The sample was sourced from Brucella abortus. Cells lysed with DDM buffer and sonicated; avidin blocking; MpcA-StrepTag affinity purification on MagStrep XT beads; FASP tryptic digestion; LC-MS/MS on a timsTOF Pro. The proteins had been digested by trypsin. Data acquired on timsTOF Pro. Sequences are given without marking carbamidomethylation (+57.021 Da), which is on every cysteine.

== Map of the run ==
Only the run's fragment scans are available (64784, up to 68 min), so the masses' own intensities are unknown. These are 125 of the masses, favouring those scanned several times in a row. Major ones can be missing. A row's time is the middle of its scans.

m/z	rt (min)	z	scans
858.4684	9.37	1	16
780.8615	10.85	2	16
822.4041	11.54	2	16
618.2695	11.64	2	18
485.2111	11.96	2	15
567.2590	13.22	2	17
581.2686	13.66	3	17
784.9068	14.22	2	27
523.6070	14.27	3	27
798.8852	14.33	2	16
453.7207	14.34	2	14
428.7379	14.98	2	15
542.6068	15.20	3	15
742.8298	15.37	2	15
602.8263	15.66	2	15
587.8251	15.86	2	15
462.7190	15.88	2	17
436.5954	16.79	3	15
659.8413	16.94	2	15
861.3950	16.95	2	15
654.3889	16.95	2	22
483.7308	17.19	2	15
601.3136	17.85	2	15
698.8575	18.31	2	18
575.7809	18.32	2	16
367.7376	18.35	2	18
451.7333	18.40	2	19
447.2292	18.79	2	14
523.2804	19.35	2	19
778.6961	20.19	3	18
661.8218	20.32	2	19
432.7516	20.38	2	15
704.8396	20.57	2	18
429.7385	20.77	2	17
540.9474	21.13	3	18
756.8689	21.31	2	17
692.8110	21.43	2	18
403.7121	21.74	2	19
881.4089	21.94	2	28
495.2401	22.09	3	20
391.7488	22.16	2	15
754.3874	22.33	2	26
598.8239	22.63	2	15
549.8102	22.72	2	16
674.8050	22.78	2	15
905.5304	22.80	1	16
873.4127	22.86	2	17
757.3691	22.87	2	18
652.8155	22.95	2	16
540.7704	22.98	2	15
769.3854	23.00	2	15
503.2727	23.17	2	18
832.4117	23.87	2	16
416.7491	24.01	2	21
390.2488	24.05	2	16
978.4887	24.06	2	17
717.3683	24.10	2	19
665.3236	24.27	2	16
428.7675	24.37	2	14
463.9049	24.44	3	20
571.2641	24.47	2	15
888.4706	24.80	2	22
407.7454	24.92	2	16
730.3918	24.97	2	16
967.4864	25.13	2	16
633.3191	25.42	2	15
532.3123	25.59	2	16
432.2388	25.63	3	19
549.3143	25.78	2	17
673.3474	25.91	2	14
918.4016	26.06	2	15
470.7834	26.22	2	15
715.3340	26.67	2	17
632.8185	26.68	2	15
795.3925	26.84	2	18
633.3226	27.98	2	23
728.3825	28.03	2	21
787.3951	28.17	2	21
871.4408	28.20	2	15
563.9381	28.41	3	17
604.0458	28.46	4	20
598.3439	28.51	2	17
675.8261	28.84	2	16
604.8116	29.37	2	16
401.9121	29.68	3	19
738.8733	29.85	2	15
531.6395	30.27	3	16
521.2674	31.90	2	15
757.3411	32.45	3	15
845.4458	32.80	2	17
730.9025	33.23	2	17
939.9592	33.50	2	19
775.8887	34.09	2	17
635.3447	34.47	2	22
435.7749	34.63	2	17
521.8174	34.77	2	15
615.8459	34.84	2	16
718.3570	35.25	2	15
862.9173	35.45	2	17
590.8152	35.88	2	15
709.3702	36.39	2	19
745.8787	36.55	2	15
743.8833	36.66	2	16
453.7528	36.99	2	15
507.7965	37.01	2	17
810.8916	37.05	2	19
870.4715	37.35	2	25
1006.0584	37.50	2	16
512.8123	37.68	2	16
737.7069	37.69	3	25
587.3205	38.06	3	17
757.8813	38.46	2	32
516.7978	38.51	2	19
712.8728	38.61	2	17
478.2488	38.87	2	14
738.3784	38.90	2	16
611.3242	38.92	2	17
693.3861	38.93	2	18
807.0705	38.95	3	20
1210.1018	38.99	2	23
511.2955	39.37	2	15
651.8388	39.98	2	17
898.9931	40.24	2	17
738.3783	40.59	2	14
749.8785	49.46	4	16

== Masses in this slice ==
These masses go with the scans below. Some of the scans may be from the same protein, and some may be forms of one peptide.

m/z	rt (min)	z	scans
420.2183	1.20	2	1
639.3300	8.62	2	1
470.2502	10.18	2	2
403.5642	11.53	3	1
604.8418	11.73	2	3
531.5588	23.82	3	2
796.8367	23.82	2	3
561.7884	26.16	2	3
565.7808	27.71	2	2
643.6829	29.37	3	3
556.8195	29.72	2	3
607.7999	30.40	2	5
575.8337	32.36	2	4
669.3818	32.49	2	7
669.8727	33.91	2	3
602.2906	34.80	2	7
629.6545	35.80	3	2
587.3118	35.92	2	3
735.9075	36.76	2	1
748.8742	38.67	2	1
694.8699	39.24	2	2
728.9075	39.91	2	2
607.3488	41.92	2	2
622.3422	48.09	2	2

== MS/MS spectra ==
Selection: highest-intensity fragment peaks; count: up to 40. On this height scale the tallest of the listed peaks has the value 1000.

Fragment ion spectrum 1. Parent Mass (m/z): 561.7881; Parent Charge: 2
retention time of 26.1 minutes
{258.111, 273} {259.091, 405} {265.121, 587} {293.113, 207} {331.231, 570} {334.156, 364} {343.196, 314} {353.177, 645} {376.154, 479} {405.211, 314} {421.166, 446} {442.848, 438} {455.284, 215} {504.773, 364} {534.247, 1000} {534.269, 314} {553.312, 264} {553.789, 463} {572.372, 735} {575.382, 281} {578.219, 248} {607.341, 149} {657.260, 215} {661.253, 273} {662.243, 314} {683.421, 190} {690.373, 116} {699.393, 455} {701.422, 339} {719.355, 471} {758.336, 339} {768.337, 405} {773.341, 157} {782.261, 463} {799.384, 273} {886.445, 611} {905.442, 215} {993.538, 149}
Fragment ions: -
Best match: unidentified

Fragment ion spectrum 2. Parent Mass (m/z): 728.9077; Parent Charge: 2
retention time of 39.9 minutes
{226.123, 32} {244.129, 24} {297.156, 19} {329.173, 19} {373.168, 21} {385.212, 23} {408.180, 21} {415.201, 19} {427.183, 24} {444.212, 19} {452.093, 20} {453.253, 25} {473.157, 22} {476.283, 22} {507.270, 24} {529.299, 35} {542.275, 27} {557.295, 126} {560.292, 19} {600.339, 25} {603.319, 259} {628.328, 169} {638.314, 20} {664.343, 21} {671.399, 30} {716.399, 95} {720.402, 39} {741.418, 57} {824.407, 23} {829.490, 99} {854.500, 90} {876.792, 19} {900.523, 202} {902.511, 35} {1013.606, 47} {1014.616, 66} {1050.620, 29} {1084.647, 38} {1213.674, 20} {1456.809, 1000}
Fragment ions: y5 603.319 | y6 +L 716.399 | y7 +I 829.490 | y8 +A 900.523 | y9 +L 1013.606 | y10 +A 1084.647 | y11 +E 1213.674 | y12++ +K 671.399 | b2 +DK 244.129 | b3 +E 373.168 | b4 +A 444.212 | b5 +L 557.295 | b6 +A 628.328 | b7 +I 741.418 | b8 +L 854.500 | b9++ +P 476.283 | b10 +V 1050.620 | b4-NH3 427.183 | a5 529.299 | a6 600.339 | precursor-NH3++ 720.402 | precursor 1456.809
Best match: DKEALAILPVMEK
Posterior probability: 99%
From: Ribosome-binding ATPase YchF (ychF, Q57BY0)

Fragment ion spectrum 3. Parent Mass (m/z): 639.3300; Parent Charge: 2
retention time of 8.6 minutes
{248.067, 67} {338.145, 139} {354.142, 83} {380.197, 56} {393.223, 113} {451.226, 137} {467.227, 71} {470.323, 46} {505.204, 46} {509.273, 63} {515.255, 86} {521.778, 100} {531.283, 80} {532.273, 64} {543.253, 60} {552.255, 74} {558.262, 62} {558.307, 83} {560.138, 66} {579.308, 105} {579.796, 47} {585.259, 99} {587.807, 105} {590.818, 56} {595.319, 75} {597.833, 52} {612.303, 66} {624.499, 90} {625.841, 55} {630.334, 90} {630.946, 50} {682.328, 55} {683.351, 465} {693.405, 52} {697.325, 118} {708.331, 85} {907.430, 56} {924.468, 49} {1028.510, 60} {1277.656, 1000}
Fragment ions: -
Best match: no reliable match

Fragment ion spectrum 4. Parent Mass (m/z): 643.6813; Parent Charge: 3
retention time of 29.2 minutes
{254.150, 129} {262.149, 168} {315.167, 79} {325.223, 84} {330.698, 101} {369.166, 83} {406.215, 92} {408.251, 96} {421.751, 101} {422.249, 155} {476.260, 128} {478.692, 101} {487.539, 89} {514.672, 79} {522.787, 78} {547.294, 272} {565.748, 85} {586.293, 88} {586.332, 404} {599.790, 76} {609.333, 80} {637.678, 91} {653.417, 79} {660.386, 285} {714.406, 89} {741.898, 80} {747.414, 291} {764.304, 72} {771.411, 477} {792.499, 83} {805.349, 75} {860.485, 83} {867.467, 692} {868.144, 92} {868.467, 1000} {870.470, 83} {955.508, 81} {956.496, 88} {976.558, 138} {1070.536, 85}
Fragment ions: y2 +SR 262.149 | y5 +PVQ 586.332 | y8 +GGA 771.411 | y9 +P 868.467 | y10 +S 955.508 | b5 476.260 | b6 +A 547.294 | b7 +I 660.386 | b7++ 330.698 | b8 +S 747.414 | b9 +I 860.485 | b9-H2O++ 421.751 | b11-NH3++ 522.787 | precursor-H2O+++ 637.678 | internal-SIN 315.167
Best match: HAPAVAISINSPGGAPVQSR
Posterior probability: 99%
From: Na(+)/H(+) antiporter NhaA (nhaA, Q2YMB3)

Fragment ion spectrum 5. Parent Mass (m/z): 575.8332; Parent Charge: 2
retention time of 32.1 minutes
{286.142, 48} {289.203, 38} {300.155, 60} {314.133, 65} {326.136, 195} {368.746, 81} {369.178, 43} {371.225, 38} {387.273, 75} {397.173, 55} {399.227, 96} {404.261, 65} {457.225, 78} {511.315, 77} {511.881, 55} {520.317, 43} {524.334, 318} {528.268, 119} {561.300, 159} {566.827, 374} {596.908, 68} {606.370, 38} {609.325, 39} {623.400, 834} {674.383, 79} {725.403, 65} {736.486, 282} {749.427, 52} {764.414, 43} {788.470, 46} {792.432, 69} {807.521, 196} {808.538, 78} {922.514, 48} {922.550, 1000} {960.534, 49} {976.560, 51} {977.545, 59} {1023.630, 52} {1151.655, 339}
Fragment ions: y3 +VLR 387.273 | y4 +H 524.334 | y5 +V 623.400 | y6 +I 736.486 | y6++ 368.746 | y7 +A 807.521 | y7++ 404.261 | y8 +D 922.550 | y9++ +V 511.315 | b5 528.268 | b9 976.560 | y5-NH3 606.370 | b3-H2O 326.136 | b4-H2O 397.173 | b6-H2O 609.325 | precursor-H2O++ 566.827 | internal-VDA 286.142 | internal-DAI 300.155 | internal-VDAI 399.227
Best match: EVDAIVHVLR
Posterior probability: 99%
From: Ribosome-binding ATPase YchF (ychF, Q57BY0)

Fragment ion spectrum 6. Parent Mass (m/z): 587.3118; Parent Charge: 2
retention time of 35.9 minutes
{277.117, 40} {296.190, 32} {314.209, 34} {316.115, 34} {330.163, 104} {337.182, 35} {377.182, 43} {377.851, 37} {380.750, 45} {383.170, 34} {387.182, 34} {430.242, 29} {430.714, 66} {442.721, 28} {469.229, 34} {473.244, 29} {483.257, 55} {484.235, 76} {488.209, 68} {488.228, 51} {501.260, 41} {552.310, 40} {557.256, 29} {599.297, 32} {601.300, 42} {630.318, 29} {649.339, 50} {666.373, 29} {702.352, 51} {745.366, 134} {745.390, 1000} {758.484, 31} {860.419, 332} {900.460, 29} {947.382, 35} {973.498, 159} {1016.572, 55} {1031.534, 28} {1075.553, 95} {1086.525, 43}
Fragment ions: y6 745.390 | y7 +D 860.419 | y7++ 430.714 | y8 +L 973.498 | b3 +VTL 314.209 | y4-H2O 483.257 | y4-NH3 484.235 | y5-H2O 630.318 | internal-LDPF 473.244
Best match: VTLDPFQPEK
Posterior probability: 90%
From: Na(+)/H(+) antiporter NhaA (nhaA, Q2YMB3)

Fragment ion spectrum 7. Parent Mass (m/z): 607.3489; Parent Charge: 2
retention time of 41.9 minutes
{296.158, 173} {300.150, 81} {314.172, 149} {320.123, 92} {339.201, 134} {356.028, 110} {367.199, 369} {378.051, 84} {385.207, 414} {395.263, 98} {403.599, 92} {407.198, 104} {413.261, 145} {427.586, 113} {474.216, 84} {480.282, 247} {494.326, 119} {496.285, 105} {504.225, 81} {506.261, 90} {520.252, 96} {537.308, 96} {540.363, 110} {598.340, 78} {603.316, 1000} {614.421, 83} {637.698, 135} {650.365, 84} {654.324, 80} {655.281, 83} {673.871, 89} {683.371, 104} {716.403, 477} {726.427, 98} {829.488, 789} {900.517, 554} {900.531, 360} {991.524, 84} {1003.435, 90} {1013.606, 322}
Relative to scan 2, the neutral mass is about 243.12 Da lighter. Shared peaks include that scan's y5, y6, y7, y8 and y9. Shifted by that mass: that scan's b5 to 314.172 (b3 here), b6 to 385.207 (b4 here).
Fragment ions: y3 +MEK 407.198 | y4 +V 506.261 | y5 +P 603.316 | y6 +L 716.403 | y7 +I 829.488 | y8 +A 900.517 | y9 +L 1013.606 | b3 +EAL 314.172 | b4 +A 385.207 | b3-H2O 296.158 | b4-H2O 367.199 | b5-H2O 480.282 | precursor-H2O++ 598.340 | internal-AILP 395.263
Best match: EALAILPVMEK
Posterior probability: 99%
From: Ribosome-binding ATPase YchF (ychF, Q57BY0)

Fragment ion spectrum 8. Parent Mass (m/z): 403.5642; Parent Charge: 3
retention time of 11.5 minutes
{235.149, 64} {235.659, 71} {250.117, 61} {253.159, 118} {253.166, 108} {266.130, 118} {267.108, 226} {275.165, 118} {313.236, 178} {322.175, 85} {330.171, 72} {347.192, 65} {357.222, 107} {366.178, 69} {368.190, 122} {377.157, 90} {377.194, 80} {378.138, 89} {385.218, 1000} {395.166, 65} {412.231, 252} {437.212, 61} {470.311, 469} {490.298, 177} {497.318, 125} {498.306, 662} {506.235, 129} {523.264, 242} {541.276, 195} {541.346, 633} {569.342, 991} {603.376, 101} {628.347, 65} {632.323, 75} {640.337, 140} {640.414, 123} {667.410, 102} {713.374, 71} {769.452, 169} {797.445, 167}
Fragment ions: y3 +HQK 412.231 | y4 +E 541.276 | y5 +V 640.337 | b3 +IRD 385.218 | b4 +L 498.306 | b5 +A 569.342 | b7 +VE 797.445 | y4-H2O 523.264 | y6-H2O++ 347.192 | b2-NH3 253.166 | b3-NH3 368.190 | a3 357.222 | a4 470.311 | a5 541.346 | internal-EH 267.108 | internal-VEH 366.178 | internal-EHQ-H2O 377.157 | internal-EHQ 395.166 | internal-AVEH 437.212
Best match: IRDLAVEHQK
Posterior probability: 99%
From: Na(+)/H(+) antiporter NhaA (nhaA, Q2YMB3)

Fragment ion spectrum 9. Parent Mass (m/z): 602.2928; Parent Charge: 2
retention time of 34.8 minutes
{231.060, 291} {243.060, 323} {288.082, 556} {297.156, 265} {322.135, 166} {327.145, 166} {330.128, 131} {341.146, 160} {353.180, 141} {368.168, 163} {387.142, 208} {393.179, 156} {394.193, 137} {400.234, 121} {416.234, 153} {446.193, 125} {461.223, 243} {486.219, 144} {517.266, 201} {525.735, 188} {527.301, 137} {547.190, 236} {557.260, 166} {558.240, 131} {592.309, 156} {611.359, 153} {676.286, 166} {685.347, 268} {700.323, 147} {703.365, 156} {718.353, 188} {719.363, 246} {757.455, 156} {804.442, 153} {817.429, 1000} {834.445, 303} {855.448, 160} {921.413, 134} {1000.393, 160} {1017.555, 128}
Fragment ions: -
Best match: no confident match

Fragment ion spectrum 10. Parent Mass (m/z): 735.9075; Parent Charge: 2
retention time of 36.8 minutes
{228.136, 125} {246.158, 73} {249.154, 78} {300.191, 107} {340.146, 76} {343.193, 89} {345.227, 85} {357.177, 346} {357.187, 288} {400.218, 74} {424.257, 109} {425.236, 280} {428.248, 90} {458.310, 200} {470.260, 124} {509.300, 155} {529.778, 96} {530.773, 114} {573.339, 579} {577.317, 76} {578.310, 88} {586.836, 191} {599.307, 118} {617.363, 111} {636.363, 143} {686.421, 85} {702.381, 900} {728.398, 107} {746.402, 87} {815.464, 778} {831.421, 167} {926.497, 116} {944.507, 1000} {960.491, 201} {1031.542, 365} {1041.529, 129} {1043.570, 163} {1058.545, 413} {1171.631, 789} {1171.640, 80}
Fragment ions: -
Best match: no confident match

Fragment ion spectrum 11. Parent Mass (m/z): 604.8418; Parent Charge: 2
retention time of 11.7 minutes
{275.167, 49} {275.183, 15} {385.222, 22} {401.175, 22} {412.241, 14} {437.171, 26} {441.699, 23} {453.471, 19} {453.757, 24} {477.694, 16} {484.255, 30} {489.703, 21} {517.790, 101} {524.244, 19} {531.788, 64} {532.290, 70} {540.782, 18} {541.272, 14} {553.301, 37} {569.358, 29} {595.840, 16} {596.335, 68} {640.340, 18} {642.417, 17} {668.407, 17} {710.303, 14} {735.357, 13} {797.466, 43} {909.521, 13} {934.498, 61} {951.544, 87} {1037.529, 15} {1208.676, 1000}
Same neutral mass as scan 8, in a different charge state and at about the same time. Recurring here: that scan's b3, y4 and y5.
Fragment ions: y2 +QK 275.167 | y4 +EH 541.272 | y5 +V 640.340 | b3 +IRD 385.222 | b6 +LAV 668.407 | b7 +E 797.466 | b8 +H 934.498 | b9++ +Q 531.788 | y4-NH3 524.244 | precursor-H2O++ 595.840 | precursor-NH3++ 596.335 | precursor 1208.676 | b9++ isotope 532.290
Best match: IRDLAVEHQK
Posterior probability: 99%
From: Na(+)/H(+) antiporter NhaA (nhaA, Q2YMB3)

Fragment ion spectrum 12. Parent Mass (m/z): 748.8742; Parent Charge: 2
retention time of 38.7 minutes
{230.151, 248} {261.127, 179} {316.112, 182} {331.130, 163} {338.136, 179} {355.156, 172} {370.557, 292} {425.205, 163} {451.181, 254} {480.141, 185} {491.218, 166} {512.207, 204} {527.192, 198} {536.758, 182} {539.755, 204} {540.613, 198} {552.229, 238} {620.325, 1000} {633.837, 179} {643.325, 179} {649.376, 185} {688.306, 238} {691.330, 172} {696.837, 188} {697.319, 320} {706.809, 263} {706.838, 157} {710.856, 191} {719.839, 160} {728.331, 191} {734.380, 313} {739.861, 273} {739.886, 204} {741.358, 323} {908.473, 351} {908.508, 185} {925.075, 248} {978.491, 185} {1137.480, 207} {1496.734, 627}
Fragment ions: y8 908.473 | y11++ +PYA 620.325 | b3 +QEP 355.156 | b3-NH3 338.136 | precursor-H2O++ 739.861 | precursor 1496.734
Best match: QEPYASGLISFER
Posterior probability: 90%
From: DUF2093 domain-containing protein (BruAb2_0213, Q579M8)

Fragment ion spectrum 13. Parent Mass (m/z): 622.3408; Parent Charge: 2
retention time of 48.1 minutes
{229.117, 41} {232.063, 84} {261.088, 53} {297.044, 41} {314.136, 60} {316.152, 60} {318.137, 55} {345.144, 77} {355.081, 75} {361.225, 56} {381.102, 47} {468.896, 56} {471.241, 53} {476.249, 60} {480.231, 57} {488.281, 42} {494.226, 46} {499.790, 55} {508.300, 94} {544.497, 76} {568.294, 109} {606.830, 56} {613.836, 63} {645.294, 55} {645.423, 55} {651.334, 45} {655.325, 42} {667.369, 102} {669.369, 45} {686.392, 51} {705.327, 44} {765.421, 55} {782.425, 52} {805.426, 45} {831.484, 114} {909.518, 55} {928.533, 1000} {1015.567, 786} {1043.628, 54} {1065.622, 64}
Fragment ions: y7 831.484 | y8 +P 928.533 | y9 +S 1015.567 | b2 +DI 229.117 | b3 +S 316.152 | precursor-NH3++ 613.836 | internal-SPE 314.136 | internal-PEDLL 568.294
Best match: DISPEDLLTLK
Posterior probability: 90%
From: Ribosome-binding ATPase YchF (ychF, Q57BY0)

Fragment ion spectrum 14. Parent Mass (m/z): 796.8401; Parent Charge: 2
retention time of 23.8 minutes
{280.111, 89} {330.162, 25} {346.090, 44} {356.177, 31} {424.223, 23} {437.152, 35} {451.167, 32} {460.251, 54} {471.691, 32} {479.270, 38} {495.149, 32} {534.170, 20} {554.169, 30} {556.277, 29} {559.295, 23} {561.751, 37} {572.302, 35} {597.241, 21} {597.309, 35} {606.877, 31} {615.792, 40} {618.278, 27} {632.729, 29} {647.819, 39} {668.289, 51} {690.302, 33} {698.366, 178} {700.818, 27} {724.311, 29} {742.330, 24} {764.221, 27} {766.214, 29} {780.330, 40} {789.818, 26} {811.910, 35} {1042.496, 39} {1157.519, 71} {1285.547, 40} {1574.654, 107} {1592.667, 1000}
Fragment ions: y4 460.251 | y5 +H 597.309 | y6 +T 698.366 | y11 1285.547 | b3 +CFE 437.152 | b4-H2O 534.170 | b6-H2O 764.221 | a2 280.111 | precursor 1592.667
Best match: CFEDDDITHVEGR
Posterior probability: 90%
From: Ribosome-binding ATPase YchF (ychF, Q57BY0)

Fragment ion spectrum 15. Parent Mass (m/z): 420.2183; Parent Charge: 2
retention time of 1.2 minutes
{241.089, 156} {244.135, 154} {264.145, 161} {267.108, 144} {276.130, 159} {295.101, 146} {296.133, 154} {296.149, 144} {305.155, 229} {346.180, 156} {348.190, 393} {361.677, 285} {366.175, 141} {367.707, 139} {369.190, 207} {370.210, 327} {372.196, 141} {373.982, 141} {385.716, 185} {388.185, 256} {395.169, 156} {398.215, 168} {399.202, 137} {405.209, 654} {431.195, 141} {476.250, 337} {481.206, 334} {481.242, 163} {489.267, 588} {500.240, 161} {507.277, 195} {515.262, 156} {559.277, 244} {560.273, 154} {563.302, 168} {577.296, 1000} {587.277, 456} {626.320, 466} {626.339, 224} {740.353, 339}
Fragment ions: y3 +SNK 348.190 | y4 +G 405.209 | y5 +A 476.250 | y6 +T 577.296 | y7 +Y 740.353 | y4-NH3 388.185 | y6-H2O 559.277 | y6-NH3 560.273 | y7-H2O++ 361.677 | b3-H2O 346.180
Best match: VYTAGSNK
Posterior probability: 99%
From: Na(+)/H(+) antiporter NhaA (nhaA, Q2YMB3)

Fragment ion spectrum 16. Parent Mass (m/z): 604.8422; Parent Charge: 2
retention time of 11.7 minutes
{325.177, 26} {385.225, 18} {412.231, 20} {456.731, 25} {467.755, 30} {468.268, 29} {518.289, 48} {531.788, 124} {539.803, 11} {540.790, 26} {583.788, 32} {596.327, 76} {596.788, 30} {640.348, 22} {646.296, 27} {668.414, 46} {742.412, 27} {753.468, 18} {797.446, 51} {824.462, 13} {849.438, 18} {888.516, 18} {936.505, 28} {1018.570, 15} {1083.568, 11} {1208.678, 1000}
The same precursor as scan 11 and at about the same time. Shared peaks include scan 11's b3, b6, b9++ and y5.
Fragment ions: y3 +HQK 412.231 | y5 +VE 640.348 | y7 +LA 824.462 | b3 +IRD 385.225 | b6 +LAV 668.414 | b7 +E 797.446 | b8++ +H 467.755 | b9++ +Q 531.788 | precursor-NH3++ 596.327 | precursor 1208.678
Best match: IRDLAVEHQK
Posterior probability: 99%
From: Na(+)/H(+) antiporter NhaA (nhaA, Q2YMB3)

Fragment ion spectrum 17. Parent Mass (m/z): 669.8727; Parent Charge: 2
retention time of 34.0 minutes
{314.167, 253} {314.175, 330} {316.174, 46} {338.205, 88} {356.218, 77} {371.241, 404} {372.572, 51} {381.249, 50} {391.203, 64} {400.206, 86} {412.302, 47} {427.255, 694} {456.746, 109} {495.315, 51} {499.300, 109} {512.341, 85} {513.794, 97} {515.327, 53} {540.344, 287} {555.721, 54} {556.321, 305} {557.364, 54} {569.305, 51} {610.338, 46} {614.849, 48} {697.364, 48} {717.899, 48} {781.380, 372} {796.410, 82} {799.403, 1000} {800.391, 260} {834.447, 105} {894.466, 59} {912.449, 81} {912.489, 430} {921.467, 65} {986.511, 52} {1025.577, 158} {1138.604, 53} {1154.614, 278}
Fragment ions: y3 +PVR 371.241 | y4 +Q 499.300 | y5 +G 556.321 | y7 +QN[+0.9840] 799.403 | y7++ 400.206 | y8 +L 912.489 | y8++ 456.746 | y9 +L 1025.577 | y10 +E 1154.614 | b3 +ALE 314.167 | b4 +L 427.255 | b5 +L 540.344 | y10-NH3++ 569.305 | a5 512.341 | internal-LEL-H2O 338.205 | internal-LEL 356.218
Best match: ALELLQN[+0.9840]GQPVR
Posterior probability: 95%
Alternatives: ALELLQ[+0.9840]NGQPVR [5%]
From: Ribosome-binding ATPase YchF (ychF, Q57BY0)

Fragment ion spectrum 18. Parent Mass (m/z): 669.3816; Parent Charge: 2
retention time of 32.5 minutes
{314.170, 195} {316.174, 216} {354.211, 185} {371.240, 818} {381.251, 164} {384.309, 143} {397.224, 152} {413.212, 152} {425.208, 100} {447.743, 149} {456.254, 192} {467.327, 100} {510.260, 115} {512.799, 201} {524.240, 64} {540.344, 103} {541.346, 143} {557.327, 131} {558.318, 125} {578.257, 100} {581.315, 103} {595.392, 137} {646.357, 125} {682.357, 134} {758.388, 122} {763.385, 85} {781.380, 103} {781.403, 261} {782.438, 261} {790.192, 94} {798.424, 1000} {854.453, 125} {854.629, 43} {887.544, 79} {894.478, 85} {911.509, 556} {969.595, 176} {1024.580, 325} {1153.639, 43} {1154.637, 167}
Compared with scan 17, the neutral mass is about 0.98 Da lighter. Recurring here: that scan's b3, b5 and y3. Shifted by that mass, divided by the ion's charge: scan 17's y7 to 798.424, y8 to 911.509, y8++ to 456.254, y9 to 1024.580, y10 to 1153.639.
Fragment ions: y3 +PVR 371.240 | y7 798.424 | y8 +L 911.509 | y8++ 456.254 | y9 +L 1024.580 | y9++ 512.799 | y10 +E 1153.639 | b3 +ALE 314.170 | b5 +LL 540.344 | b7 +QN 782.438 | y3-NH3 354.211 | y7-NH3 781.403 | y8-NH3 894.478 | y8-NH3++ 447.743 | internal-LQNG 413.212
Best match: ALELLQNGQPVR
Posterior probability: 99%
From: Ribosome-binding ATPase YchF (ychF, Q57BY0)

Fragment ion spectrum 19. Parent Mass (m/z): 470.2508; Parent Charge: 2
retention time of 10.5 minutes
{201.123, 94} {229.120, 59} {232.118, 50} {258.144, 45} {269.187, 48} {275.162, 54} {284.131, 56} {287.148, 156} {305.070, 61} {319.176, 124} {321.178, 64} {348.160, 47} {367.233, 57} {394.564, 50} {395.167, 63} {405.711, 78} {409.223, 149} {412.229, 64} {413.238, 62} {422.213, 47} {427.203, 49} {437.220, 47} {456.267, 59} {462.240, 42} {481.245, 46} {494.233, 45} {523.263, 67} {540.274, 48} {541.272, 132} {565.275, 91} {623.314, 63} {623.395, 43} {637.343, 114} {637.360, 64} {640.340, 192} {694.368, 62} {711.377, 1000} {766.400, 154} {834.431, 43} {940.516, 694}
Against scan 8, this peptide measures about 269.18 Da lighter. Recurring here: scan 8's y3, y4 and y5. Shifted by that mass: scan 8's b4 to 229.120 (b2 here).
Fragment ions: y3 +HQK 412.229 | y4 +E 541.272 | y5 +V 640.340 | y6 +A 711.377 | b2 +DL 229.120 | y2-NH3 258.144 | y4-H2O 523.263 | y5-NH3 623.314 | a2 201.123 | internal-EHQ 395.167 | internal-LAVE 413.238 | internal-VEHQ 494.233
Best match: DLAVEHQK
Posterior probability: 99%
From: Na(+)/H(+) antiporter NhaA (nhaA, Q2YMB3)

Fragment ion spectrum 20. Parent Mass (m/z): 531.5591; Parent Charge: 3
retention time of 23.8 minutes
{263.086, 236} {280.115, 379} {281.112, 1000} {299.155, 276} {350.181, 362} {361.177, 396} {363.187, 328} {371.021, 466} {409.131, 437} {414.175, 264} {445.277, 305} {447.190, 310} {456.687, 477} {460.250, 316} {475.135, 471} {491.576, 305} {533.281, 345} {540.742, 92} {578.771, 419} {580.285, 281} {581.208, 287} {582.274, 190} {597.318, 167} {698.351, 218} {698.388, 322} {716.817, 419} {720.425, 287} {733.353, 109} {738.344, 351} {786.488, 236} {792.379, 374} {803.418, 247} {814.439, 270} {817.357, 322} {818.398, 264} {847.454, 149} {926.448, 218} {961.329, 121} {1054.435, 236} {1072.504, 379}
Same neutral mass as scan 14, at another charge and at about the same time. Recurring here: that scan's y4, y5 and y6.
Fragment ions: y3 +EGR 361.177 | y4 +V 460.250 | y5 +H 597.318 | y5++ 299.155 | y6 +T 698.351 | y10++ 578.771 | y12++ +FE 716.817 | y5-NH3 580.285 | a2 280.115
Best match: CFEDDDITHVEGR
Posterior probability: 99%
From: Ribosome-binding ATPase YchF (ychF, Q57BY0)

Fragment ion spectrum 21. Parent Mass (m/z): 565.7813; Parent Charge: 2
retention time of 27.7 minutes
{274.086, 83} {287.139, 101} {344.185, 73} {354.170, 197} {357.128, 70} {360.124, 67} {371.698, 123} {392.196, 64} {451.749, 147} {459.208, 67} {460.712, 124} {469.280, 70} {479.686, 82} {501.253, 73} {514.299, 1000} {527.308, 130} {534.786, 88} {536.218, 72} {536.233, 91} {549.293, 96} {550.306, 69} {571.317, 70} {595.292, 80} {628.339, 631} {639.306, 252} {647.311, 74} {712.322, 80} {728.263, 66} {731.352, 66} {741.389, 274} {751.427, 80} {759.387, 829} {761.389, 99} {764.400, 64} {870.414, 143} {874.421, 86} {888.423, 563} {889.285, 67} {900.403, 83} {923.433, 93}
Fragment ions: y4 514.299 | y5 +N 628.339 | y6 +M 759.387 | y7 +E 888.423 | y8++ +L 501.253 | y7-H2O 870.414 | b3-H2O 354.170 | a3 344.185
Best match: ELEMNPELR
Posterior probability: 99%
From: DUF2093 domain-containing protein (BruAb2_0213, Q579M8)

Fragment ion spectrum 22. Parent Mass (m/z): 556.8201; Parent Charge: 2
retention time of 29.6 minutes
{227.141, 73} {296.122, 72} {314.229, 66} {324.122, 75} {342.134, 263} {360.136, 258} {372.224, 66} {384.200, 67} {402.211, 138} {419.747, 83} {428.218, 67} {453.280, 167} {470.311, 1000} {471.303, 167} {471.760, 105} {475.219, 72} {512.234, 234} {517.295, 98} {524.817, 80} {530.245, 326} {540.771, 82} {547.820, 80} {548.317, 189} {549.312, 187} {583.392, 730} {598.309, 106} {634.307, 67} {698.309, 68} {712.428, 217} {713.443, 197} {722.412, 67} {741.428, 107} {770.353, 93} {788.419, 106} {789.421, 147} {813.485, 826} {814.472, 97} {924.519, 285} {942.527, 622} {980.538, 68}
Fragment ions: y4 470.311 | y5 +I 583.392 | y6 +E 712.428 | y7 +T 813.485 | y8 +E 942.527 | y8++ 471.760 | b5 530.245 | y4-NH3 453.280 | y8-H2O 924.519 | b5-H2O 512.234 | precursor-H2O++ 547.820
Best match: AVETEIPVVR
Posterior probability: 99%
From: Na(+)/H(+) antiporter NhaA (nhaA, Q2YMB3)

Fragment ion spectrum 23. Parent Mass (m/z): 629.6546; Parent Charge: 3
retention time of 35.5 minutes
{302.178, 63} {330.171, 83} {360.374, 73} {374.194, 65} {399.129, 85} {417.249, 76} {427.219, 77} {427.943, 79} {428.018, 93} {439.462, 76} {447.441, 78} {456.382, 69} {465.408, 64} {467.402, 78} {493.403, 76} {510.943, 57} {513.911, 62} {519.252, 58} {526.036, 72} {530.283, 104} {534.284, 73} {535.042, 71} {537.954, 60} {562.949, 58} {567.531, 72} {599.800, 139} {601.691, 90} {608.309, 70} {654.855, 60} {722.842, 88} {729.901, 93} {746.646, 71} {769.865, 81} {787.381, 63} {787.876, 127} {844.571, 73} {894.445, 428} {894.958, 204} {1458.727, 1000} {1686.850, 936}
Relative to scan 6, the neutral mass is about 713.33 Da heavier. Moved by the same mass, divided by the ion's charge: scan 6's y6 to 1458.727 (y12 here), y7++ to 787.381 (y13++ here), y8 to 1686.850 (y14 here).
Fragment ions: y3 +IER 417.249 | y12 1458.727 | y13++ +D 787.381 | y14 +L 1686.850 | y14+++ 562.949 | y15++ +T 894.445 | internal-TLDP 427.219
Best match: VTLDPFQPEKAEDIER
Posterior probability: 90%
From: Na(+)/H(+) antiporter NhaA (nhaA, Q2YMB3)

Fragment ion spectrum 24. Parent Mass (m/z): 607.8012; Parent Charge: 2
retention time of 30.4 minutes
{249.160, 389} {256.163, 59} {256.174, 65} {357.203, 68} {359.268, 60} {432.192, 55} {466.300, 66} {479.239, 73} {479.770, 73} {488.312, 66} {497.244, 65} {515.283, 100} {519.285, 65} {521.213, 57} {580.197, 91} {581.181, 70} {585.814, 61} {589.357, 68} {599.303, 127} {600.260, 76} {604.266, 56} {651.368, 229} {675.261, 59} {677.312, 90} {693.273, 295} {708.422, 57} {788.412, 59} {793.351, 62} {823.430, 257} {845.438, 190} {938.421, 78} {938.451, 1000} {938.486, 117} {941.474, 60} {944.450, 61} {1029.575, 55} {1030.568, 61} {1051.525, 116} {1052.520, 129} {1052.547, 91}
Fragment ions: y3 +IVK 359.268 | y4 +E 488.312 | y5 +Y 651.368 | y7 +GD 823.430 | y8 +D 938.451 | y9 +L 1051.525 | a2 249.160 | precursor-NH3++ 599.303 | y9 isotope 1052.520
Best match: YLDGDYEIVK
Posterior probability: 99%
From: DUF2093 domain-containing protein (BruAb2_0213, Q579M8)

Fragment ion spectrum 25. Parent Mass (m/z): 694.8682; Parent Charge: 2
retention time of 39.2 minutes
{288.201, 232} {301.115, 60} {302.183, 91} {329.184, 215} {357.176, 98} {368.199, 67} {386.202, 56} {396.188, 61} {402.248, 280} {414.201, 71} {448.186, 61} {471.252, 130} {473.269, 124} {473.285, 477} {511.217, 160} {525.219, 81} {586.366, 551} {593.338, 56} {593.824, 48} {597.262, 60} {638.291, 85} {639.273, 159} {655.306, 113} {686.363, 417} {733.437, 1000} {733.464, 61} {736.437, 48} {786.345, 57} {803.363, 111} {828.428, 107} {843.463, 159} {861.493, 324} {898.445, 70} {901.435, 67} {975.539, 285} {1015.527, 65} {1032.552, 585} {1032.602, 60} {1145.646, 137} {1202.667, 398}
Fragment ions: y2 +IR 288.201 | y3 +N 402.248 | y4 +A 473.285 | y5 +L 586.366 | y6 +F 733.437 | y7 +Q 861.493 | y8 +N 975.539 | y9 +G 1032.552 | y10 +L 1145.646 | y11 +G 1202.667 | b4 357.176 | b5 +G 414.201 | b8 +NQF 803.363 | y9-NH3 1015.527 | b5-H2O 396.188 | b6-NH3 511.217 | b7-H2O 638.291 | b7-NH3 639.273 | b8-NH3 786.345 | b9-H2O 898.445 | a4 329.184 | a5 386.202 | precursor-NH3++ 686.363
Best match: GEGLGNQFLANIR
Posterior probability: 99%
From: Ribosome-binding ATPase YchF (ychF, Q57BY0)

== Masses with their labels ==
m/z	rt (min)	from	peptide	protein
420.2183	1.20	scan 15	VYTAGSNK	nhaA
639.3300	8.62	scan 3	unlabelled	-
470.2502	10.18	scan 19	DLAVEHQK	nhaA
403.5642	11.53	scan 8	IRDLAVEHQK	nhaA
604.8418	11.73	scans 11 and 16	IRDLAVEHQK	nhaA
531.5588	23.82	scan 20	CFEDDDITHVEGR	ychF
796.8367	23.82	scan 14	CFEDDDITHVEGR	ychF
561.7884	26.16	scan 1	unlabelled	-
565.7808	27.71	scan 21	ELEMNPELR	DUF2093 domain-containing protein (Q579M8)
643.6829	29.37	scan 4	HAPAVAISINSPGGAPVQSR	nhaA
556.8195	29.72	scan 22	AVETEIPVVR	nhaA
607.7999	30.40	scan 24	YLDGDYEIVK	DUF2093 domain-containing protein (Q579M8)
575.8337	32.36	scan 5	EVDAIVHVLR	ychF
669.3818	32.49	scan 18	ALELLQNGQPVR	ychF
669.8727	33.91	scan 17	ALELLQN[+0.9840]GQPVR (site uncertain)	ychF
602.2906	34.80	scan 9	unlabelled	-
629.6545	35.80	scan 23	VTLDPFQPEKAEDIER	nhaA
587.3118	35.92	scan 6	VTLDPFQPEK	nhaA
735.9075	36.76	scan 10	unlabelled	-
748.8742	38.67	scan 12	QEPYASGLISFER	DUF2093 domain-containing protein (Q579M8)
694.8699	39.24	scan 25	GEGLGNQFLANIR	ychF
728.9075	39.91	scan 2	DKEALAILPVMEK	ychF
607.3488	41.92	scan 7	EALAILPVMEK	ychF
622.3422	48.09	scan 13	DISPEDLLTLK	ychF

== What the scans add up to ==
- Scans 2, 5, 7, 13, 14, 17, 18, 20 and 25: 7 peptides of Ribosome-binding ATPase YchF (ychF, Q57BY0). These scans cover residues 84-119, 156-180 and 185-195 of its 367 residues.
- Scans 4, 6, 8, 11, 15, 16, 19, 22 and 23: 7 peptides of Na(+)/H(+) antiporter NhaA (nhaA, Q2YMB3). These scans cover residues 461-470, 503-522, 528-537 and 594-617 of its 736 residues.
- Scans 12, 21 and 24: 3 peptides of DUF2093 domain-containing protein (BruAb2_0213, Q579M8). These scans cover residues 16-25 and 52-73 of its 78 residues.